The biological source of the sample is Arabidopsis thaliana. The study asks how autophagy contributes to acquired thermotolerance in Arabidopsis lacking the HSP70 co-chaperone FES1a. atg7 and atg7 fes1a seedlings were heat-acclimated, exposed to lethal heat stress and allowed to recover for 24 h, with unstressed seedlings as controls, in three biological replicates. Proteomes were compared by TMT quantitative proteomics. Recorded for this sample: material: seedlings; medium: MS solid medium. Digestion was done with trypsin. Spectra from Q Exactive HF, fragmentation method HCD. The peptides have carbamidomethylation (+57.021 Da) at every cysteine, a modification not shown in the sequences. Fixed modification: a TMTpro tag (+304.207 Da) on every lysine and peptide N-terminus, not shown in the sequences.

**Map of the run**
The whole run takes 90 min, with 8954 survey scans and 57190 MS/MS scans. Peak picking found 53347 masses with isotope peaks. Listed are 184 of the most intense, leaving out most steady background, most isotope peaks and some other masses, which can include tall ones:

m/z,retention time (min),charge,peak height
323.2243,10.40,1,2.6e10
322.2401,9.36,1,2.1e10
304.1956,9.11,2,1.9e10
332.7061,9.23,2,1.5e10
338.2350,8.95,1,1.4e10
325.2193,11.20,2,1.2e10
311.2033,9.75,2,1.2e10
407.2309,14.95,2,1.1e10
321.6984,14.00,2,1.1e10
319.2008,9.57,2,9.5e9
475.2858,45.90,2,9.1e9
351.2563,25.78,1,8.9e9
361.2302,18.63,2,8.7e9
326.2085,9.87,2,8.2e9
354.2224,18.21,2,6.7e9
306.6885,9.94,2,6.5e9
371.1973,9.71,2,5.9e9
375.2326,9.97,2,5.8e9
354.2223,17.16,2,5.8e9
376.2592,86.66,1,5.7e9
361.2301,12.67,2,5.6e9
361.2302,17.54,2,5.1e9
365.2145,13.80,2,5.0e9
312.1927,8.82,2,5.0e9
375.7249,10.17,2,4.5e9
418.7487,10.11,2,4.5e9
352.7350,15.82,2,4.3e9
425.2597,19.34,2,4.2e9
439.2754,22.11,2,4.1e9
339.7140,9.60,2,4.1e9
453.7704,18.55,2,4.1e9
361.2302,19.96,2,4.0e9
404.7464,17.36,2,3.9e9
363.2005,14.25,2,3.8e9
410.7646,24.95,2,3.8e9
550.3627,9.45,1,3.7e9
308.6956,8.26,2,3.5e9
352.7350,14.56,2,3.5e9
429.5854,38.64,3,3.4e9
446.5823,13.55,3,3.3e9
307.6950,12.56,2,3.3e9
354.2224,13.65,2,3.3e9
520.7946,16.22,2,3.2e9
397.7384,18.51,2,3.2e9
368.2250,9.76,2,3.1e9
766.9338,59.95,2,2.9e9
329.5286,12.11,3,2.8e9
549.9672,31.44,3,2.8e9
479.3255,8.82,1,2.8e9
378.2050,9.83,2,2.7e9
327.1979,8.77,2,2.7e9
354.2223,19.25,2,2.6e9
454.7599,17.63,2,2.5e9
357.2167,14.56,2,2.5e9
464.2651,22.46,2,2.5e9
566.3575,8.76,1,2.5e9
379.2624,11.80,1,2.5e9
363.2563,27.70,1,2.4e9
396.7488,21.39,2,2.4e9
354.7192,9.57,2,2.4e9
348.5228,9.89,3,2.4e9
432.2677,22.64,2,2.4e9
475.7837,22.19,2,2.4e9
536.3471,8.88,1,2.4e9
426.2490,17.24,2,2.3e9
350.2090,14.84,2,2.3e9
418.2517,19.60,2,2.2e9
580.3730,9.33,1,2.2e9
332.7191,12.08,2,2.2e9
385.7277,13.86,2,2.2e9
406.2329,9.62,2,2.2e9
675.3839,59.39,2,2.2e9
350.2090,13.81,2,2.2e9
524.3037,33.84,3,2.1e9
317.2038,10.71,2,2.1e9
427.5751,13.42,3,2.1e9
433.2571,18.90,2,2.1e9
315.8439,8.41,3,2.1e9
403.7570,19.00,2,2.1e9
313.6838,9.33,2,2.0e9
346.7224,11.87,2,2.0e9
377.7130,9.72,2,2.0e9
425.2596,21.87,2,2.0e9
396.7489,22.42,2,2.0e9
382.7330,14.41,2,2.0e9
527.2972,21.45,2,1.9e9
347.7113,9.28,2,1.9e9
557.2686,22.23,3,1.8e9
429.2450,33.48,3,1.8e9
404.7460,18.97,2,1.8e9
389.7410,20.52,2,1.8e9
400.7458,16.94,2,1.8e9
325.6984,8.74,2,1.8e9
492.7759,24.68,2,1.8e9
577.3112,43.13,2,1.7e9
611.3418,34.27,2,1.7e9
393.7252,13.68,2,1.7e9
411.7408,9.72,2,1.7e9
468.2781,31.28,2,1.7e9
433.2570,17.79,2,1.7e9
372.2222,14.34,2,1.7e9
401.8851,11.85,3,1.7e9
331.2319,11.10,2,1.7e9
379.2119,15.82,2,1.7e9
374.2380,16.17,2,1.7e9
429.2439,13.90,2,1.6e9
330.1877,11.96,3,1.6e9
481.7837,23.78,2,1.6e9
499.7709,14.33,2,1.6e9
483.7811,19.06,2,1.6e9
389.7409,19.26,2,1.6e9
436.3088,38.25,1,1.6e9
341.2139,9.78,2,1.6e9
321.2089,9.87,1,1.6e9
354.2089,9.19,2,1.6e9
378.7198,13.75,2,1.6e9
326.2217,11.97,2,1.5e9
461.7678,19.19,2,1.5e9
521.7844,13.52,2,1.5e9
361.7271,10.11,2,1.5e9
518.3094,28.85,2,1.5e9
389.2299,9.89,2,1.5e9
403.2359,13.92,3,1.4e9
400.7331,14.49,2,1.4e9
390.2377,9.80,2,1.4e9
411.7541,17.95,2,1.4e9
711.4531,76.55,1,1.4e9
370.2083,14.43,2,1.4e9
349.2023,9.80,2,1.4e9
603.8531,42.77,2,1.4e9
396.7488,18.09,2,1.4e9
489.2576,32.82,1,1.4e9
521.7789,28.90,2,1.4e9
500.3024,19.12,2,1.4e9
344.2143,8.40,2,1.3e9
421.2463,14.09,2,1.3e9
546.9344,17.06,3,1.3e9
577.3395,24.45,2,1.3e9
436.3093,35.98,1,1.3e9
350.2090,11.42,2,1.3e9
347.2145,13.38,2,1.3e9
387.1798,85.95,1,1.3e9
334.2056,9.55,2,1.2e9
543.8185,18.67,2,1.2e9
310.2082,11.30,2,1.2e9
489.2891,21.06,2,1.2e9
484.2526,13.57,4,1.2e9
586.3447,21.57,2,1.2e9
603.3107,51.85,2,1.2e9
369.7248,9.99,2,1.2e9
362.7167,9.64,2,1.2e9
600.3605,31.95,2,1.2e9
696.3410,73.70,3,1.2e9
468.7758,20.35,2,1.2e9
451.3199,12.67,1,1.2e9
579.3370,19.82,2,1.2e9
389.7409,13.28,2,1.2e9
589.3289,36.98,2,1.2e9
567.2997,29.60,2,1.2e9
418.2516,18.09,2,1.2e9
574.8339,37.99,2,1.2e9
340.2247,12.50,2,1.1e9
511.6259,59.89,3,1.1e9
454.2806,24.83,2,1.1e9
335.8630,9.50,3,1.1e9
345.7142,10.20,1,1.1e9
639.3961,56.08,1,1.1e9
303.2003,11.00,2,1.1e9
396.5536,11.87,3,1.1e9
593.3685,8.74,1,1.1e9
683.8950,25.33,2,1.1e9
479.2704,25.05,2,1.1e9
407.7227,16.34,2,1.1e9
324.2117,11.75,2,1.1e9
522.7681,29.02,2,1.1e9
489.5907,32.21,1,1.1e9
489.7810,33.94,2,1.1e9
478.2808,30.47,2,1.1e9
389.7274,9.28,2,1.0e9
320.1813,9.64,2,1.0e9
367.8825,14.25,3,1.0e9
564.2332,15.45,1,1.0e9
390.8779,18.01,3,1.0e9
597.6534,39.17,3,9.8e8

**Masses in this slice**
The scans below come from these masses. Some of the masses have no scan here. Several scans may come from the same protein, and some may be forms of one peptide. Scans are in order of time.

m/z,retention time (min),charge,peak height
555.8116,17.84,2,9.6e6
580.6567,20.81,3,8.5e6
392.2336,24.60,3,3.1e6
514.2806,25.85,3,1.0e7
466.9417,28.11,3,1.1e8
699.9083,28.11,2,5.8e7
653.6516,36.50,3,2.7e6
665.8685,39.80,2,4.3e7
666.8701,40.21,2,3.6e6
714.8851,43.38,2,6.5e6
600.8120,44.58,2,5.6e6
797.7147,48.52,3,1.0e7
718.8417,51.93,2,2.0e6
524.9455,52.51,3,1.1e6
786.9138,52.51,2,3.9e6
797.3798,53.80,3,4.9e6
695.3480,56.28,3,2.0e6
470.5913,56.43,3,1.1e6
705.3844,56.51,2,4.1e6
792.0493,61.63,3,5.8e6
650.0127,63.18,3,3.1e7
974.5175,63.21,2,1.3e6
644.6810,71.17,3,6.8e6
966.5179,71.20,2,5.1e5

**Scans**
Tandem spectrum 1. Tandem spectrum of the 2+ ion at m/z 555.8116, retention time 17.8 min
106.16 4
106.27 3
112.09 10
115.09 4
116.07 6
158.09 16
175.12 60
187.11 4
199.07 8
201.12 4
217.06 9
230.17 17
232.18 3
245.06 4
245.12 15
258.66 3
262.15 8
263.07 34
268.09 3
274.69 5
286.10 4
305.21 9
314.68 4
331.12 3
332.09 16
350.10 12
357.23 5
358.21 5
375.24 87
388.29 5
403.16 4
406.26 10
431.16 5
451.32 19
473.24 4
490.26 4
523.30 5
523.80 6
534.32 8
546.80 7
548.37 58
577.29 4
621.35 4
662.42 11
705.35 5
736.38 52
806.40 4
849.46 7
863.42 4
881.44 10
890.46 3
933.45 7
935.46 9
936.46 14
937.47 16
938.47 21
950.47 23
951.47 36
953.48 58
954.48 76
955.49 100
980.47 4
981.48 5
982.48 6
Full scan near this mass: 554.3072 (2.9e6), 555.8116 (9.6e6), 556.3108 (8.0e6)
Matched peaks: y1 +R = 175.12; y2 +S = 262.15; y3 +L = 375.24; y4 +D = 490.26; y5 +S = 577.29; y6 +Q = 705.35; b1 +T = 406.26; b2 +Q = 534.32; b3 +S = 621.35; b4 +D = 736.38; b5 +L = 849.46; y1-NH3 = 158.09; y2-NH3 = 245.12; y3-H2O = 357.23; y3-NH3 = 358.21; y4-NH3 = 473.24; precursor-H2O++ = 546.80; internal QSD = 331.12; imm. R-NH3 = 112.09; cleaved tag = 305.21
Peptide: TQSDLSR
Probability: 90%
Alternatives: nothing close

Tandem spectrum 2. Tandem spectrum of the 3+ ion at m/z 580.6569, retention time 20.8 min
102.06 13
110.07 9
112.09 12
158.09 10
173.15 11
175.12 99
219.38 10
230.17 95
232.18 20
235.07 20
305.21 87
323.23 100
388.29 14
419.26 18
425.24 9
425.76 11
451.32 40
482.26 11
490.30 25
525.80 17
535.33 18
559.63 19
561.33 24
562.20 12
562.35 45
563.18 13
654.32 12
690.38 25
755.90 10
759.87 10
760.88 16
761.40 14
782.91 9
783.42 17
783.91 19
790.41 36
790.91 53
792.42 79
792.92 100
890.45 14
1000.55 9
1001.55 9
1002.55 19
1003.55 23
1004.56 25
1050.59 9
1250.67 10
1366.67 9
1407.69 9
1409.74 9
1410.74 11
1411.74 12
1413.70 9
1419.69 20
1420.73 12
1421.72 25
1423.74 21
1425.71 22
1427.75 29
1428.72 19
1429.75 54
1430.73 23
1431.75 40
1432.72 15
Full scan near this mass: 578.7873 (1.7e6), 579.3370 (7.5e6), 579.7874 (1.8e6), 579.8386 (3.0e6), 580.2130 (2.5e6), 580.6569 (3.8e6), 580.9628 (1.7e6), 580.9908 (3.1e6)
Matched peaks: y1 +R = 175.12; y4++ +QKD = 425.76; y6 +AE = 1050.59; y6++ = 525.80; y8 +AE = 1250.67; b1 +N = 419.26; b2 +A = 490.30; b3 +A = 561.33; b4 +E = 690.38; b5 +A = 761.40; b6 +E = 890.45; b9++ +QKD = 783.42; y1-NH3 = 158.09; imm. E = 102.06; imm. R-NH3 = 112.09; cleaved tag = 305.21
Peptide: NAAEAEQKDR
Probability: 99%
Alternatives: nothing close

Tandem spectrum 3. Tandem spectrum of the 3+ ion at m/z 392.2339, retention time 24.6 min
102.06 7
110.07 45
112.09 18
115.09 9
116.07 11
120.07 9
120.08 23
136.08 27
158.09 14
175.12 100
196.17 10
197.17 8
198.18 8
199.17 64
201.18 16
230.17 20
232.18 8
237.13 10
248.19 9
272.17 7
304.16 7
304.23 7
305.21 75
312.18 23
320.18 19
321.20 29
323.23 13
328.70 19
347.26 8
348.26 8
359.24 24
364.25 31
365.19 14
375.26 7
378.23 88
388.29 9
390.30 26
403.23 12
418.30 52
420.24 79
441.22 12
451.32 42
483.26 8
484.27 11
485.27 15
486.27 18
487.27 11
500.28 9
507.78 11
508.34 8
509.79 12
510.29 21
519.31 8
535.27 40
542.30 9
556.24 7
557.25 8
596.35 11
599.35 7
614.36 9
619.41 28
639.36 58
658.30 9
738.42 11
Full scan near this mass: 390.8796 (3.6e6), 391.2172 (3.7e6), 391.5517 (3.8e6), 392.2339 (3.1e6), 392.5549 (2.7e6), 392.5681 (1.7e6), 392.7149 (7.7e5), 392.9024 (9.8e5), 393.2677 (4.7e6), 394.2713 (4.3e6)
Matched peaks: y1 +R = 175.12; y2 +E = 304.16; y3 +V = 403.23; y5++ +PR = 328.70; y6++ +V = 378.23; b1 +D = 420.24; b2 +V = 519.31; y1-NH3 = 158.09; y4-NH3 = 542.30; y5-NH3 = 639.36; y5-NH3++ = 320.18; y6-NH3 = 738.42; imm. E = 102.06; imm. R-NH3 = 112.09; cleaved tag = 305.21
Peptide: DVPRVER
Probability: 80%
Alternatives: none of these, 20%

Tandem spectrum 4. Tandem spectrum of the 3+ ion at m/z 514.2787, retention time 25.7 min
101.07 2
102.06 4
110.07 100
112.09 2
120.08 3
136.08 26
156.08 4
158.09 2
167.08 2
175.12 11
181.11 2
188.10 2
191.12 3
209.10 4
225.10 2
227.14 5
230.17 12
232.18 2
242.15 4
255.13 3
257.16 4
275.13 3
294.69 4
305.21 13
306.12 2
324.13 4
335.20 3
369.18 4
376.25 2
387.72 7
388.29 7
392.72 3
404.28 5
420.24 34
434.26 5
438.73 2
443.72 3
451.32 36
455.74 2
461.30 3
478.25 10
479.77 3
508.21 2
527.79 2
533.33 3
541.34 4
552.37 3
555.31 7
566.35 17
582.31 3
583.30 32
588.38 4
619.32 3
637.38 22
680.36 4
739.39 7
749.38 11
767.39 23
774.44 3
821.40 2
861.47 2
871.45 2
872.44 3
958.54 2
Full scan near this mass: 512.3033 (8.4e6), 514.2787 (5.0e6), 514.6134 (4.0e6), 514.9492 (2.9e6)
Matched peaks: y1 +K = 451.32; y2 +D = 566.35; y3 +A = 637.38; y4 +H = 774.44; y4++ = 387.72; y5 +S = 861.47; y6++ +P = 479.77; b1 +D = 420.24; b2 +Y = 583.30; b3 +P = 680.36; b4 +S = 767.39; b4-H2O = 749.38; b5-H2O++ = 443.72; a2 = 555.31; a4 = 739.39; internal HA-CO = 181.11; internal HA = 209.10; internal SH = 225.10; internal HAD = 324.13; internal PSHAD = 508.21; imm. H = 110.07; imm. Y = 136.08; cleaved tag = 305.21
Peptide: DYPSHADK
Probability: 99%
Alternatives: nothing close

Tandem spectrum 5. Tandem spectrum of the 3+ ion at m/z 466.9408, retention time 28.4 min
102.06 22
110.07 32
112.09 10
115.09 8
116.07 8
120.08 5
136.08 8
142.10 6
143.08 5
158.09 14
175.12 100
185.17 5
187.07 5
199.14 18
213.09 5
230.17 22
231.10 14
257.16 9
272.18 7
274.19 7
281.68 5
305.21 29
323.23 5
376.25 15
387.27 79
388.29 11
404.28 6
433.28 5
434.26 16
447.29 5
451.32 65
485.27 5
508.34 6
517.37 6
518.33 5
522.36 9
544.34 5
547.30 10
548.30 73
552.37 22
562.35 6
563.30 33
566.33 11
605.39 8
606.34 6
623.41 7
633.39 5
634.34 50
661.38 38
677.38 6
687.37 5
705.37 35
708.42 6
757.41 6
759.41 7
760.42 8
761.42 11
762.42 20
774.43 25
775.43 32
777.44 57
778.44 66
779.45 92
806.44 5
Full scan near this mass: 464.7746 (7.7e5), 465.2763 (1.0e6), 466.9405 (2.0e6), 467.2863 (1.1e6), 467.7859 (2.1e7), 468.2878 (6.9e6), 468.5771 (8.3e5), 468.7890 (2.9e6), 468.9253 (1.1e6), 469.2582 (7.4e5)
Matched peaks: y1 +K = 451.32; y2 +T = 552.37; y3 +A = 623.41; b1 +E = 434.26; b2 +E = 563.30; b3 +A = 634.34; b4 +A = 705.37; y3-H2O = 605.39; a3 = 606.34; a4 = 677.38; imm. E = 102.06; cleaved tag = 305.21
Peptide: EEAAAATK
Probability: 99%
Alternatives: nothing close

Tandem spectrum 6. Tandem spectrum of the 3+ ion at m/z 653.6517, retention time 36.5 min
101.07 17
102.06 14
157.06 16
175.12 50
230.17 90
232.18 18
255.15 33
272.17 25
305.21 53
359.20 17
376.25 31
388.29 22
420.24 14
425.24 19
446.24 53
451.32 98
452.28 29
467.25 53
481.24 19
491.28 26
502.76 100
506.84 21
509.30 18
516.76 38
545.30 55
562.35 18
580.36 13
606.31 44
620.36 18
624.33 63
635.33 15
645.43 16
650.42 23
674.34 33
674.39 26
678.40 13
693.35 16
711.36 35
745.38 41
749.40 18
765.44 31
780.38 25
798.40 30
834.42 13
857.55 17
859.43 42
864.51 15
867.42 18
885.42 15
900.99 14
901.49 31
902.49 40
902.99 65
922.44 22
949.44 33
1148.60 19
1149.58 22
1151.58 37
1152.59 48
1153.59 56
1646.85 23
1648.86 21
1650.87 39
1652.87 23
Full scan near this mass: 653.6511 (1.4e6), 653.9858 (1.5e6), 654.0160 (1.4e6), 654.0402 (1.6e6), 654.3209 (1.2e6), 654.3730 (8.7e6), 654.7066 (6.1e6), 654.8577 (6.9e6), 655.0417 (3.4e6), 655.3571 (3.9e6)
Matched peaks: y1 +R = 175.12; y2 +P = 272.17; y3 +S = 359.20; y4 +S = 446.24; y5 +V = 545.30; y6 +E = 674.34; y7 +A = 745.38; y8 +N = 859.43; b1 +F = 452.28; b2 +G = 509.30; b3 +D = 624.33; b4 +S = 711.36; b5 +S = 798.40; b6 +S = 885.42; y2-NH3 = 255.15; b4-H2O = 693.35; b5-H2O = 780.38; b6-H2O = 867.42; imm. Q = 101.07; imm. E = 102.06; cleaved tag = 305.21
Peptide: FGDSSSSQNAEVSSPR
Probability: 99%
Alternatives: nothing close

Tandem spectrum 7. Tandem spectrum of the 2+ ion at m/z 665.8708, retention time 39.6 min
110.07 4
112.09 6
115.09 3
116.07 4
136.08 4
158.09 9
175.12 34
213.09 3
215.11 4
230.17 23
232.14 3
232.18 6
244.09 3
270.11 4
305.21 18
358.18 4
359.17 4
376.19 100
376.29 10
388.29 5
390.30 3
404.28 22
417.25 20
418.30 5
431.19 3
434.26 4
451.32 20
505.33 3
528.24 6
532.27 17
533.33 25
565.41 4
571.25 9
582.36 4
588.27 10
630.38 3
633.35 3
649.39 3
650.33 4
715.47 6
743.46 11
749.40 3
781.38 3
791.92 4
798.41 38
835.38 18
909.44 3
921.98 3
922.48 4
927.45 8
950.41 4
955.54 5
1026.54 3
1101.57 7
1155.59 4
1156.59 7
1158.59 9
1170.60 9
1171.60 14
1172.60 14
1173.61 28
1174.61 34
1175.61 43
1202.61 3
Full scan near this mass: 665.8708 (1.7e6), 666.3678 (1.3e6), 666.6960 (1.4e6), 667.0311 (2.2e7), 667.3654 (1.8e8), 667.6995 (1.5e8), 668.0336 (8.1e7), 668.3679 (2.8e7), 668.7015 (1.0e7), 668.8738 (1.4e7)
Matched peaks: y1 +R = 175.12; y2 +G = 232.14; y4 +GS = 376.19; y6 +PD = 588.27; y8 +PL = 798.41; y9 +E = 927.45; b1 +V = 404.28; b2 +E = 533.33; b3 +P = 630.38; b4 +L = 743.46; b6 +PD = 955.54; y1-NH3 = 158.09; y2-NH3 = 215.11; y4-H2O = 358.18; y4-NH3 = 359.17; y6-NH3 = 571.25; y8-NH3 = 781.38; y9-H2O = 909.44; a1 = 376.29; a2 = 505.33; a4 = 715.47; internal PD = 213.09; internal PDG = 270.11; imm. R-NH3 = 112.09; cleaved tag = 305.21
Peptide: VEPLPDGSGR
Probability: 99%
Alternatives: nothing close

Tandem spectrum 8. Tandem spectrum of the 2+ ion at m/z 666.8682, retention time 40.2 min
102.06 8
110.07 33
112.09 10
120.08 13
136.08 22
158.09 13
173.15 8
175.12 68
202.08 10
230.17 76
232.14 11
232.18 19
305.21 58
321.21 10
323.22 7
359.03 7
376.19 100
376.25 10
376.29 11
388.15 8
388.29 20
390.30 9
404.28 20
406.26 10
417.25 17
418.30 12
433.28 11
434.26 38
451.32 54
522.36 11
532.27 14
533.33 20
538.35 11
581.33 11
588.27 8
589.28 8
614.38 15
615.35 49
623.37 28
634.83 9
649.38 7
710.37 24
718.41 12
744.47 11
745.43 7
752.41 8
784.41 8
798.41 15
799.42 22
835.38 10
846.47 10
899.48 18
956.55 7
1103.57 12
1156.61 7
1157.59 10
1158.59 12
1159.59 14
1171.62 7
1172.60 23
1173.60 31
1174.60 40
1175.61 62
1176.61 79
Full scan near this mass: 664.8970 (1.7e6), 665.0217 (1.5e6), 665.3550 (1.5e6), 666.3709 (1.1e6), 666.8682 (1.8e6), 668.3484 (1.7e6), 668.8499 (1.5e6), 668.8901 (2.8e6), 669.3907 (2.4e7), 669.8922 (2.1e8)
Matched peaks: y1 +R = 175.12; y2 +G = 232.14; y4 +GS = 376.19; y6 +PD = 588.27; y8 +PL = 798.41; b1 +V = 404.28; b2 +E = 533.33; b9 = 1156.61; y1-NH3 = 158.09; a1 = 376.29; internal GSG = 202.08; imm. E = 102.06; imm. R-NH3 = 112.09; cleaved tag = 305.21; y6 13C = 589.28; y8 13C = 799.42
Peptide: VEPLPDGSGR picked at isotope +2
Probability: 99%
Alternatives: nothing close

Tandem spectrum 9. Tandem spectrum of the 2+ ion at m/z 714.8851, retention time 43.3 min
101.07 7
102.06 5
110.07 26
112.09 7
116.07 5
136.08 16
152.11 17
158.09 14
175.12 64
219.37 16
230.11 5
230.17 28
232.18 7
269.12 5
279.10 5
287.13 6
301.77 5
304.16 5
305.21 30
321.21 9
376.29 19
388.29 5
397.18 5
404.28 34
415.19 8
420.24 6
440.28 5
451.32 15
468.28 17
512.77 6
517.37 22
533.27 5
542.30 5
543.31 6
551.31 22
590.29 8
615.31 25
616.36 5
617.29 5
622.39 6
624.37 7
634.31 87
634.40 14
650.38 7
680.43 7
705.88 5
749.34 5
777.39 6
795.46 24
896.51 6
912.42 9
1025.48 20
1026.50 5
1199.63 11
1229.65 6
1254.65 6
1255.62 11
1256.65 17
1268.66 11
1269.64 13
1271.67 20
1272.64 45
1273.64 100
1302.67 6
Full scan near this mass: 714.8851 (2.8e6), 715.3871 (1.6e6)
Matched peaks: y1 +R = 175.12; y2 +E = 304.16; y4 +TQ = 533.27; y5 +T = 634.31; y6 +D = 749.34; y8 +IY = 1025.48; b1 +V = 404.28; b2 +I = 517.37; b3 +Y = 680.43; b4 +D = 795.46; b5 +T = 896.51; b8 +TQE = 1254.65; y1-NH3 = 158.09; y2-NH3 = 287.13; y3-NH3 = 415.19; y5-NH3 = 617.29; a1 = 376.29; precursor-H2O++ = 705.88; imm. Q = 101.07; imm. E = 102.06; imm. R-NH3 = 112.09; imm. Y = 136.08; cleaved tag = 305.21
Peptide: VIYDTTQER
Probability: 99%
Alternatives: nothing close

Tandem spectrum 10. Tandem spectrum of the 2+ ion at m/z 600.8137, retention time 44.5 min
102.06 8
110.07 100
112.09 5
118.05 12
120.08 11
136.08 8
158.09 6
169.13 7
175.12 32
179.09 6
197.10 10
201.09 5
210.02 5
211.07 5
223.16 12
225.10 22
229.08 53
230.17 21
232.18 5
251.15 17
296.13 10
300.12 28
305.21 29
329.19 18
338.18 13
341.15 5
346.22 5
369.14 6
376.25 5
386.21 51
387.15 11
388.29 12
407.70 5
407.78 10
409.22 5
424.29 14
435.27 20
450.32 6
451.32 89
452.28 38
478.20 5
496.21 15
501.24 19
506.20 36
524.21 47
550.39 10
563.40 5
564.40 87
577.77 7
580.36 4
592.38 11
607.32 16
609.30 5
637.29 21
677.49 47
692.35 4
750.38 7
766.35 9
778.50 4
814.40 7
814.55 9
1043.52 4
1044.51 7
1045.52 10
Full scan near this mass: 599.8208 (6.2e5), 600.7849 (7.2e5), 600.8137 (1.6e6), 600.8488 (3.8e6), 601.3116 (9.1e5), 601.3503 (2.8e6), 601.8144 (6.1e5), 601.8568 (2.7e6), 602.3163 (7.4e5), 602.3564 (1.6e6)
Matched peaks: y1 +R = 175.12; y3 +FL = 435.27; y5 +GD = 607.32; b5 = 766.35; y1-NH3 = 158.09; imm. R-NH3 = 112.09; imm. F = 120.08; cleaved tag = 305.21
Peptide: SSDGDFLR
Probability: 35%
Alternatives: none of these, 65%

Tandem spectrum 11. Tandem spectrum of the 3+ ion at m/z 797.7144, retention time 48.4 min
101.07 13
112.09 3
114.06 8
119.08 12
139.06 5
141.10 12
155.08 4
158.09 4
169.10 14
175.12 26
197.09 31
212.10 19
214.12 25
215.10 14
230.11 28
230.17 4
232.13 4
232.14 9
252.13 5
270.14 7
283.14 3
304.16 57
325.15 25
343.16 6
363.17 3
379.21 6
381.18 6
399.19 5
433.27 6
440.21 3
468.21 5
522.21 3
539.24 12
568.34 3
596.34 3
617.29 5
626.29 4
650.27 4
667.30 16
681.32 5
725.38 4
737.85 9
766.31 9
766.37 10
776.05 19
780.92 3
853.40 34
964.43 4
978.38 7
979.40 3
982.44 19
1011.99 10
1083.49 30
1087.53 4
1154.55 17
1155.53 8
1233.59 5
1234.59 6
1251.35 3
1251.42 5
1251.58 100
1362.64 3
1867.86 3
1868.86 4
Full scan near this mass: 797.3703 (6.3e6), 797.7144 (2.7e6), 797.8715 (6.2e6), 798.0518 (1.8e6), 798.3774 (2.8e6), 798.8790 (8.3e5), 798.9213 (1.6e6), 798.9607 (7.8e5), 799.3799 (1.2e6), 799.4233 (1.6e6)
Matched peaks: y1 +R = 175.12; y2 +E = 304.16; y6 = 766.31; y8 +PD = 978.38; b1 +Q = 433.27; b2 +Y = 596.34; b3 +E = 725.38; y1-NH3 = 158.09; a2 = 568.34; precursor-CH4SO+++ = 776.05; imm. Q = 101.07; imm. R-NH3 = 112.09
Peptide: QYETM(ox)AVLRPDMSEDER picked at isotope +1
Probability: 85%
Alternatives: none of these, 15%

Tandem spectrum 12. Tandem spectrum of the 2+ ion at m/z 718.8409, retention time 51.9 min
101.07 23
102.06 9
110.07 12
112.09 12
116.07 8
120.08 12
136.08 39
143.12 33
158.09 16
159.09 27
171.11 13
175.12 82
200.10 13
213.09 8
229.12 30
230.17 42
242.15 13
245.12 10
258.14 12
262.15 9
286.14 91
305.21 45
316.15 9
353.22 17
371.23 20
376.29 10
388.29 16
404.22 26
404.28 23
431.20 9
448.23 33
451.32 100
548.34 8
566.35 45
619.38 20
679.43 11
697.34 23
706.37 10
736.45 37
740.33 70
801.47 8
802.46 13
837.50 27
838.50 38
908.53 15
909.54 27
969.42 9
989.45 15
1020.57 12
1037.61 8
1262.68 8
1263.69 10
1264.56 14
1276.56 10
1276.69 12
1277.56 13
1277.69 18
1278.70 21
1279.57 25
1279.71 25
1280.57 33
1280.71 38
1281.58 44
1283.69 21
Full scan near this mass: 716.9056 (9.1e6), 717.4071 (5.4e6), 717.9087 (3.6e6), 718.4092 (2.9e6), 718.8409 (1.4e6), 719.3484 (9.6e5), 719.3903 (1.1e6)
Matched peaks: y1 +R = 175.12; y2 +S = 262.15; y3 +W = 448.23; y5 +YE = 740.33; b4 = 697.34; b6 +YE = 989.45; y1-NH3 = 158.09; y2-NH3 = 245.12; y3-NH3 = 431.20; imm. E = 102.06; imm. R-NH3 = 112.09; imm. Y = 136.08; imm. W = 159.09; cleaved tag = 305.21
Peptide: YGGDYEWSR
Probability: 99%
Alternatives: nothing close

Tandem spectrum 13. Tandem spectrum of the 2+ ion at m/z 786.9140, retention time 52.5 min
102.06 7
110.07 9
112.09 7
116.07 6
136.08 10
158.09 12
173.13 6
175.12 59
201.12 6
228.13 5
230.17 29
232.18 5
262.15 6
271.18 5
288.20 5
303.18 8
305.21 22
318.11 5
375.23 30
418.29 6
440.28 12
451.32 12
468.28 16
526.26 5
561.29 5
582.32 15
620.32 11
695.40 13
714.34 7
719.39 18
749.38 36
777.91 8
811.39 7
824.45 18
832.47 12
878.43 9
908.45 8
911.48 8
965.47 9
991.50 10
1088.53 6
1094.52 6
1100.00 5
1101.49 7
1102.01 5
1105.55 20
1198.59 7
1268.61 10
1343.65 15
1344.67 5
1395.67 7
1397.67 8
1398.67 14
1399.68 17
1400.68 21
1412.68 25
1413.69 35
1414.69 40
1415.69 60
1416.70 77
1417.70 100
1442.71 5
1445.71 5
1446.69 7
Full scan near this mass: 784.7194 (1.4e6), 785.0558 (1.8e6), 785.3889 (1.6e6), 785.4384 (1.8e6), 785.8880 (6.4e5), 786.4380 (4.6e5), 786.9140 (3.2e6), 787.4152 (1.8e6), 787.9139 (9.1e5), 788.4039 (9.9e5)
Matched peaks: y1 +R = 175.12; y2 +L = 288.20; y3 +S = 375.23; y5 +GE = 561.29; y7 +ST = 749.38; y8 +E = 878.43; y9 +L = 991.50; y10 +N = 1105.55; b1 +Y = 468.28; b2 +N = 582.32; b3 +L = 695.40; b4 +E = 824.45; b5 +S = 911.48; b8 +TGE = 1198.59; y1-NH3 = 158.09; y2-NH3 = 271.18; y10-NH3 = 1088.53; b9-NH3 = 1268.61; a1 = 440.28; precursor-H2O++ = 777.91; imm. E = 102.06; imm. R-NH3 = 112.09; imm. Y = 136.08; cleaved tag = 305.21
Peptide: YNLESTGESLR
Probability: 99%
Alternatives: nothing close

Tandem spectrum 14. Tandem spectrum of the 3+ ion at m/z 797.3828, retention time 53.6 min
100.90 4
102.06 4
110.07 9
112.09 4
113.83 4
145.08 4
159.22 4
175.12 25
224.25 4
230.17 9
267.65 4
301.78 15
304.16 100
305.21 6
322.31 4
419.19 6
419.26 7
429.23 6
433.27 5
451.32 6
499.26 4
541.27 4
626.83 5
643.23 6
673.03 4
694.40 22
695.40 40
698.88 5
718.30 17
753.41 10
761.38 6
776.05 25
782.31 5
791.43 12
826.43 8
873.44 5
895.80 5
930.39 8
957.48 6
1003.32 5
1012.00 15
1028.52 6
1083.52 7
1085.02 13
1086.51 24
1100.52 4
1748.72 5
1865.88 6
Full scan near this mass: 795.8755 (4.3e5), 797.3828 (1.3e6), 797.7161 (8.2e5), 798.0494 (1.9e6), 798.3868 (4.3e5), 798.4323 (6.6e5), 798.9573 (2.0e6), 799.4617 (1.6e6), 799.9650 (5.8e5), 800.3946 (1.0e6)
Matched peaks: y1 +R = 175.12; y2 +E = 304.16; y3 +D = 419.19; y6 +M(ox)SE = 782.31; b1 +Q = 433.27; b4 +YET = 826.43; b5 +M = 957.48; b6 +A = 1028.52; b9++ +VLR = 698.88; y6-CH4SO = 718.30; precursor-CH4SO+++ = 776.05; imm. E = 102.06; imm. R-NH3 = 112.09; cleaved tag = 305.21
Peptide: QYETMAVLRPDM(ox)SEDER
Probability: 99%
Alternatives: nothing close

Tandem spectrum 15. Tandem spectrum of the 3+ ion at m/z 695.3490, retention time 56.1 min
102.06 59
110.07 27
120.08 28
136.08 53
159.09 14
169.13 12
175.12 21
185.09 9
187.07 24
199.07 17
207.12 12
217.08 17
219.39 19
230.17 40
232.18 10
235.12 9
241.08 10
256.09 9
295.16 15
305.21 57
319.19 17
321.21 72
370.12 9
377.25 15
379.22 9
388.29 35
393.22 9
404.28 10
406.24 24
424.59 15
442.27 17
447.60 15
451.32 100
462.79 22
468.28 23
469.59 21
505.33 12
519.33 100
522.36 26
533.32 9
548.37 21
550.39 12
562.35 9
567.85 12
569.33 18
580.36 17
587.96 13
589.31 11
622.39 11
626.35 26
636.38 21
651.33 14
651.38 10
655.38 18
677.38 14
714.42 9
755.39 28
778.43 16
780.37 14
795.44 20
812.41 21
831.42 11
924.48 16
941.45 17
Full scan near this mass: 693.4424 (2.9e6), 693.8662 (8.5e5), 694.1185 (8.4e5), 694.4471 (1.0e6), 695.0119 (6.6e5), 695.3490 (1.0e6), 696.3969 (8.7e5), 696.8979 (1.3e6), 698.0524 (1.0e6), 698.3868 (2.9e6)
Matched peaks: nothing assigned
Peptide: unidentified

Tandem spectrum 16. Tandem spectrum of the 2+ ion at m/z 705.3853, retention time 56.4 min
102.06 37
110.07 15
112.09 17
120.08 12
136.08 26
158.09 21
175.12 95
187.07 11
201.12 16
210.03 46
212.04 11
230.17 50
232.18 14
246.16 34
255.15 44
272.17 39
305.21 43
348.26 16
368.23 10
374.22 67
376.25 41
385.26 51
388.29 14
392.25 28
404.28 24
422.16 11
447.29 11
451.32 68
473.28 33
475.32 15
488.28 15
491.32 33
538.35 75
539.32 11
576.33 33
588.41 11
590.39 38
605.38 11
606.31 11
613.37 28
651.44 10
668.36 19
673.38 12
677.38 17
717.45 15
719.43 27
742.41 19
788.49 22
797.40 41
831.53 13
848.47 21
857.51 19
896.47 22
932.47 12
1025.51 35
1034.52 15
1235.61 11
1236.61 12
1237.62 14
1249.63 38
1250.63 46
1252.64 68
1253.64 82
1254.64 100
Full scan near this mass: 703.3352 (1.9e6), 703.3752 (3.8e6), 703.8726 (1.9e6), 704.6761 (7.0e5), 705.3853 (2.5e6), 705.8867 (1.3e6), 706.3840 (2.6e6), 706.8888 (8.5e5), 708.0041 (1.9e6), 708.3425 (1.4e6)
Matched peaks: y1 +R = 175.12; y2 +P = 272.17; y3 +L = 385.26; y5 +VE = 613.37; y6 +E = 742.41; y8 +YE = 1034.52; b1 +A = 376.25; b2 +Y = 539.32; b3 +E = 668.36; b4 +E = 797.40; b5 +V = 896.47; b6 +E = 1025.51; y1-NH3 = 158.09; y2-NH3 = 255.15; y3-NH3 = 368.23; a1 = 348.26; internal YEE = 422.16; imm. E = 102.06; imm. R-NH3 = 112.09; imm. Y = 136.08; cleaved tag = 305.21
Peptide: AYEEVELPR
Probability: 99%
Alternatives: nothing close

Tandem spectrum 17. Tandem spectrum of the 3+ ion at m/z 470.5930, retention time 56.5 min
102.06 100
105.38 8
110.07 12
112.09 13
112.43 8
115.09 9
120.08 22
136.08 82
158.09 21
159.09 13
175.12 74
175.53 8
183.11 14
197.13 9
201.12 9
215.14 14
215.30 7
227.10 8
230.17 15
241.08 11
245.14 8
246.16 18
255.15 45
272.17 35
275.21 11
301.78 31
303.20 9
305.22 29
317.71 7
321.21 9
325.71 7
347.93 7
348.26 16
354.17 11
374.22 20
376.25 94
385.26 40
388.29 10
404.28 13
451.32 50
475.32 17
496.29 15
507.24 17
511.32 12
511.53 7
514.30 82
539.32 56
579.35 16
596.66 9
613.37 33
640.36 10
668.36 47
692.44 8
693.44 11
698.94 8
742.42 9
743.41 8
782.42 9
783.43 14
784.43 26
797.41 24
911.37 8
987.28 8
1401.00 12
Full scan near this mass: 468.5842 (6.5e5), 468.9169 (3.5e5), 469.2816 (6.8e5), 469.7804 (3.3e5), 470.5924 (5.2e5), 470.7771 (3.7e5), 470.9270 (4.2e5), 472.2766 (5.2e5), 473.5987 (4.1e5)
Same neutral mass as scan 16, in a different charge state and at about the same time. Recurring here: scan 16's b2, b3, b4, y1, y2, y3, y5 and y6.
Matched peaks: y1 +R = 175.12; y2 +P = 272.17; y3 +L = 385.26; y4 +E = 514.30; y5 +V = 613.37; y6 +E = 742.42; b1 +A = 376.25; b2 +Y = 539.32; b3 +E = 668.36; b4 +E = 797.41; y1-NH3 = 158.09; y2-NH3 = 255.15; y4-H2O = 496.29; a1 = 348.26; a2 = 511.32; a3 = 640.36; imm. E = 102.06; imm. R-NH3 = 112.09; imm. Y = 136.08; cleaved tag = 305.22
Peptide: AYEEVELPR
Probability: 99%
Alternatives: nothing close

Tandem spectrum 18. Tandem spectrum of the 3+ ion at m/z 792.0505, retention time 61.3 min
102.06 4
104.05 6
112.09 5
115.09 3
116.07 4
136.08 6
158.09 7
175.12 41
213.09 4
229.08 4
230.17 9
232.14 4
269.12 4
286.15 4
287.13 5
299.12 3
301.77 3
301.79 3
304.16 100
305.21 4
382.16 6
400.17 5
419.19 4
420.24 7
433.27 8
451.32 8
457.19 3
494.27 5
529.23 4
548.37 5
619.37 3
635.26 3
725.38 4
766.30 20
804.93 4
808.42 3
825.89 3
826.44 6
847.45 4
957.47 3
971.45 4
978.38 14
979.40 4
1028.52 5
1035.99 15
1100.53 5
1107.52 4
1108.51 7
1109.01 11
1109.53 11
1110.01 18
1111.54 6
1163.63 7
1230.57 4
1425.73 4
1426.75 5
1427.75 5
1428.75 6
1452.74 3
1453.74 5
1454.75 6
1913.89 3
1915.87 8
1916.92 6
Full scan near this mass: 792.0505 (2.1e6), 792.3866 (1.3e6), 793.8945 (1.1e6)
Against scan 14, the neutral mass is about 16.00 Da lighter. Shared peaks include scan 14's b1, b4, b5, b6, y1, y2 and y3. Shifted by that mass: that scan's y6 to 766.30.
Matched peaks: y1 +R = 175.12; y2 +E = 304.16; y3 +D = 419.19; y5 +SE = 635.26; y6 +M = 766.30; y8 +PD = 978.38; y16++ = 971.45; b1 +Q = 433.27; b3 +YE = 725.38; b4 +T = 826.44; b5 +M = 957.47; b6 +A = 1028.52; b11++ = 804.93; b15++ = 1035.99; b16++ +E = 1100.53; y1-NH3 = 158.09; y2-H2O = 286.15; y2-NH3 = 287.13; b4-H2O = 808.42; internal PD = 213.09; imm. E = 102.06; imm. M = 104.05; imm. R-NH3 = 112.09; imm. Y = 136.08; cleaved tag = 305.21
Peptide: QYETMAVLRPDMSEDER
Probability: 99%
Alternatives: nothing close

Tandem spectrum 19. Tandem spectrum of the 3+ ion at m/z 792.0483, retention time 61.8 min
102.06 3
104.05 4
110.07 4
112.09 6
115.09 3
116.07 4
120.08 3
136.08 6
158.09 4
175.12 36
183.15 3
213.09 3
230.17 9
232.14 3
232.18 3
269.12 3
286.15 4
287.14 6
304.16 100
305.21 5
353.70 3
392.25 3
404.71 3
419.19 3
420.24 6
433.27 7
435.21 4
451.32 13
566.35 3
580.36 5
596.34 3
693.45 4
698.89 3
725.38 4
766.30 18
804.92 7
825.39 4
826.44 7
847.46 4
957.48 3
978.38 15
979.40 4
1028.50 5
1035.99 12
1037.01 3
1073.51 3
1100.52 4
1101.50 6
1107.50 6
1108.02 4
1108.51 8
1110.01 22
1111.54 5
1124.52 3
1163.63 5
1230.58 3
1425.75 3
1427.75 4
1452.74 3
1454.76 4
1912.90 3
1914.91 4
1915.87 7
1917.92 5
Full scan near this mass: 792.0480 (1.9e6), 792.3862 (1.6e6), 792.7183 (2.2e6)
Same precursor as scan 18. Shared peaks include that scan's b11++, b15++, b16++, y1, y2, y3, y6 and y8.
Matched peaks: y1 +R = 175.12; y2 +E = 304.16; y3 +D = 419.19; y6 +MSE = 766.30; y8 +PD = 978.38; y14++ = 825.39; b1 +Q = 433.27; b2 +Y = 596.34; b3 +E = 725.38; b4 +T = 826.44; b5 +M = 957.48; b6 +A = 1028.50; b9++ +VLR = 698.89; b11++ +PD = 804.92; b15++ = 1035.99; b16++ +E = 1100.52; y1-NH3 = 158.09; y2-H2O = 286.15; y2-NH3 = 287.14; internal PD = 213.09; imm. E = 102.06; imm. M = 104.05; imm. R-NH3 = 112.09; imm. Y = 136.08; cleaved tag = 305.21
Peptide: QYETMAVLRPDMSEDER
Probability: 99%
Alternatives: nothing close

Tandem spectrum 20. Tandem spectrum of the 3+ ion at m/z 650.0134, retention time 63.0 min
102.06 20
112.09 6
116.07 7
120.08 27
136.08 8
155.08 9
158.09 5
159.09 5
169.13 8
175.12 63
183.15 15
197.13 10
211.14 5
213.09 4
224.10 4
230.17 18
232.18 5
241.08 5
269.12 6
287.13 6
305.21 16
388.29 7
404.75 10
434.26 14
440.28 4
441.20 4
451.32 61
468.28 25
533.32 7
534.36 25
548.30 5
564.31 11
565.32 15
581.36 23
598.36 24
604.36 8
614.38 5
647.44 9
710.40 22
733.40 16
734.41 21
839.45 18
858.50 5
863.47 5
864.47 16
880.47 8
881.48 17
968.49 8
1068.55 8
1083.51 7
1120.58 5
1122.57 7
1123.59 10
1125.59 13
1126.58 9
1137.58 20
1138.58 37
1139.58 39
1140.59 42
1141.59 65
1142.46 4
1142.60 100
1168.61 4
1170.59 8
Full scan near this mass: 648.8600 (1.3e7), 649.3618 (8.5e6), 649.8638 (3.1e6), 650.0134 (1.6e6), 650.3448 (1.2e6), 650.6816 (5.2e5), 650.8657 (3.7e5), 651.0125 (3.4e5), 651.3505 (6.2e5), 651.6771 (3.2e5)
Matched peaks: y1 +K = 451.32; y2 +M(ox) = 598.36; y4++ +PL = 404.75; b1 +Y = 468.28; b2 +L = 581.36; b3 +E = 710.40; b4 +E = 839.45; b5 +E = 968.49; b6 +D = 1083.51; y2-CH4SO = 534.36; y3-CH4SO = 647.44; a1 = 440.28; imm. E = 102.06; imm. Y = 136.08; cleaved tag = 305.21
Peptide: YLEEEDGPLM(ox)K
Probability: 99%
Alternatives: nothing close
Apparently also in the isolation window: EVAEFIER [z=2] - y1 = 175.12; b2 = 533.32; y4 = 564.31; b3 = 604.36; b4 = 733.40; b5 = 880.47

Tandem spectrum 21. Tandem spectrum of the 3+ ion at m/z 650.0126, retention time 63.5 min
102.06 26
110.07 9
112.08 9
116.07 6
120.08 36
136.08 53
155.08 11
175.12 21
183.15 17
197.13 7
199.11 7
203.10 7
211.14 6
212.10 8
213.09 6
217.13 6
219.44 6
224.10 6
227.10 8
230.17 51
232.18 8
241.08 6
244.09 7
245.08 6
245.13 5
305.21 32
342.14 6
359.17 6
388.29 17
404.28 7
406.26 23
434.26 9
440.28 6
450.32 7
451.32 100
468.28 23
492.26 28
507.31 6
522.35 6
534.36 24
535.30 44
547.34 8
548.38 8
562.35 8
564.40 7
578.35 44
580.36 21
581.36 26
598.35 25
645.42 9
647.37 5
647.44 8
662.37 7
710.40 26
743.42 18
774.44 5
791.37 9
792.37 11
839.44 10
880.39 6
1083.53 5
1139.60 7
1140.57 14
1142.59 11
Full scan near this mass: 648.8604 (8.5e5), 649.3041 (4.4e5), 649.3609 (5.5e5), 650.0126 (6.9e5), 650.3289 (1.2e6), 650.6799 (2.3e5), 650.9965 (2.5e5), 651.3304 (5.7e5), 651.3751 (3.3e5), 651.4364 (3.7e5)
Same precursor as scan 20. Recurring here: that scan's b1, b2, b3, b4, y1 and y2.
Matched peaks: y1 +K = 451.32; y2 +M(ox) = 598.35; b1 +Y = 468.28; b2 +L = 581.36; b3 +E = 710.40; b4 +E = 839.44; y2-CH4SO = 534.36; y3-CH4SO = 647.44; a1 = 440.28; imm. E = 102.06; imm. Y = 136.08; cleaved tag = 305.21
Peptide: YLEEEDGPLM(ox)K
Probability: 99%
Alternatives: nothing close

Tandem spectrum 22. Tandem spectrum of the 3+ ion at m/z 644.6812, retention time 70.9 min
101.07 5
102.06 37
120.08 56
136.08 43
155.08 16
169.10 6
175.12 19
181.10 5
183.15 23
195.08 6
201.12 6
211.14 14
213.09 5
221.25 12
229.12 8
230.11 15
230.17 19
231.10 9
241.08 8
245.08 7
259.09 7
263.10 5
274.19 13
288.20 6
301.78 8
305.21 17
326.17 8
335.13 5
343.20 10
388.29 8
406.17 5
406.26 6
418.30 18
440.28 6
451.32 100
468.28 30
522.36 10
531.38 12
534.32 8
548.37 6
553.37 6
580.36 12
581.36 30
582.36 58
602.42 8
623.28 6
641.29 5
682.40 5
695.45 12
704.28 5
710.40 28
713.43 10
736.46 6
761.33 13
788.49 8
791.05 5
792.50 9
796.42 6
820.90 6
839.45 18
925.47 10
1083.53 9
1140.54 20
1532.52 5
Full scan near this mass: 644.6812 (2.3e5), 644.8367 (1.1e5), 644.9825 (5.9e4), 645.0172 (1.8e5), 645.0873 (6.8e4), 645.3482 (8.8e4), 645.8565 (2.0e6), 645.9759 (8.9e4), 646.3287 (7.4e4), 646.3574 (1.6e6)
Against scan 21, this peptide measures about 15.99 Da lighter. Shared peaks include scan 21's b1, b2, b3, b4 and y1. Moved by the same mass: scan 21's y2 to 582.36.
Matched peaks: y1 +K = 451.32; y2 +M = 582.36; y3 +L = 695.45; y4 +P = 792.50; b1 +Y = 468.28; b2 +L = 581.36; b3 +E = 710.40; b4 +E = 839.45; b7 +EDG = 1140.54; a1 = 440.28; a2 = 553.37; a3 = 682.40; internal GP = 155.08; internal PL-CO = 183.15; internal PL = 211.14; internal EE-CO = 231.10; internal EE-H2O = 241.08; internal ED = 245.08; internal EE = 259.09; imm. E = 102.06; imm. Y = 136.08; cleaved tag = 305.21
Peptide: YLEEEDGPLMK
Probability: 99%
Alternatives: nothing close

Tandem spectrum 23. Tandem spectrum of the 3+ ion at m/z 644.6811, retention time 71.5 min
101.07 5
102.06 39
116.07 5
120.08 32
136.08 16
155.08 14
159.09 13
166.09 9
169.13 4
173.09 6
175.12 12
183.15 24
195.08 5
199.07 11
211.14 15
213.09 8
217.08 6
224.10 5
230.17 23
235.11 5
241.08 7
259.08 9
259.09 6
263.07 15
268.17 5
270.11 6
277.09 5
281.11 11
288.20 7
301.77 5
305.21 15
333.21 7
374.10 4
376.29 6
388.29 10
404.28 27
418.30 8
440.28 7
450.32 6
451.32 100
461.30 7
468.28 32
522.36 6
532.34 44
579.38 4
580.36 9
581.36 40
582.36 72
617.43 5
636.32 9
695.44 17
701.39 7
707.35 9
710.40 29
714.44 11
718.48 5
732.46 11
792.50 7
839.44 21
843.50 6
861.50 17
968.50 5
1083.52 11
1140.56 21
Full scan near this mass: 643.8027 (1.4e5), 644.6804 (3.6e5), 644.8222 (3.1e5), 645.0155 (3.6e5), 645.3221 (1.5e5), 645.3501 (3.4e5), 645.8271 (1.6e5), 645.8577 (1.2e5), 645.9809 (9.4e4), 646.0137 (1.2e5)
Same precursor as scan 22. The peaks in common include that scan's b1, b2, b3, b4, y1, y2, y3 and y4.
Matched peaks: y1 +K = 451.32; y2 +M = 582.36; y3 +L = 695.44; y4 +P = 792.50; b1 +Y = 468.28; b2 +L = 581.36; b3 +E = 710.40; b4 +E = 839.44; b6 +ED = 1083.52; a1 = 440.28; internal GPL = 268.17; internal DGP = 270.11; imm. E = 102.06; imm. Y = 136.08; cleaved tag = 305.21
Peptide: YLEEEDGPLMK
Probability: 99%
Alternatives: nothing close

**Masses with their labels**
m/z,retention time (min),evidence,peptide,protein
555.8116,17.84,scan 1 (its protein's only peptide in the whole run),TQSDLSR,HAT (rests on one peptide)
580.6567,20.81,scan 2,NAAEAEQKDR,Coiled-coil domain-containing protein (A0A178WLE6)
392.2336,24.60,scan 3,DVPRVER (uncertain),"OEP163, if the peptide is right"
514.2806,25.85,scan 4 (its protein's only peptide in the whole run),DYPSHADK,At1g52360 (rests on one peptide)
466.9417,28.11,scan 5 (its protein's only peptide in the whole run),EEAAAATK,GHS1 (rests on one peptide)
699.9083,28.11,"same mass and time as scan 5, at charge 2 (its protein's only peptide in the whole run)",EEAAAATK,GHS1 (rests on one peptide)
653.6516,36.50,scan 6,FGDSSSSQNAEVSSPR,WHY3
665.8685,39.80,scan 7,VEPLPDGSGR,WHY3
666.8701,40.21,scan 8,VEPLPDGSGR picked at isotope +2,WHY3
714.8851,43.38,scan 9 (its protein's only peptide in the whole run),VIYDTTQER,At1g79720 (Q8RX60) (rests on one peptide)
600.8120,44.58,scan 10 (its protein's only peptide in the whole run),SSDGDFLR (only a guess),"PDIL5-3, if the peptide is right (rests on one peptide)"
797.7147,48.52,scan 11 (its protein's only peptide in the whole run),QYETM(ox)AVLRPDMSEDER picked at isotope +1,RPS6 (rests on one peptide)
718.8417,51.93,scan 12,YGGDYEWSR,WHY3
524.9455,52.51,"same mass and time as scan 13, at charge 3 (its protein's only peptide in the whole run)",YNLESTGESLR,APRF1 (rests on one peptide)
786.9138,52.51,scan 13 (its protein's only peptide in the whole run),YNLESTGESLR,APRF1 (rests on one peptide)
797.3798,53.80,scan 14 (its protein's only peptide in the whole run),QYETMAVLRPDM(ox)SEDER,RPS6 (rests on one peptide)
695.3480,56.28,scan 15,unlabelled,-
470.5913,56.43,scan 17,AYEEVELPR,Coiled-coil domain-containing protein (A0A178WLE6)
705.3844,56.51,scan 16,AYEEVELPR,Coiled-coil domain-containing protein (A0A178WLE6)
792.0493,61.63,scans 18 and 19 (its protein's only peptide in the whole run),QYETMAVLRPDMSEDER,RPS6 (rests on one peptide)
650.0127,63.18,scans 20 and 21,YLEEEDGPLM(ox)K,OEP163
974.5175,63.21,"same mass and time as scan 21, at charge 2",YLEEEDGPLM(ox)K,OEP163
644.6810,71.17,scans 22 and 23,YLEEEDGPLMK,OEP163
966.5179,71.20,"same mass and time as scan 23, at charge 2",YLEEEDGPLMK,OEP163

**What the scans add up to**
- Scans 2, 16 and 17: 2 peptides of Coiled-coil domain-containing protein (AXX17_At1g16980, A0A178WLE6). These scans cover residues 19-28 and 187-195 of its 234 residues.
- Scans 6, 7, 8 and 12: 3 peptides of Single-stranded DNA-binding protein WHY3, chloroplastic (WHY3, Q66GR6). These scans cover residues 69-84, 186-195 and 260-268 of its 268 residues.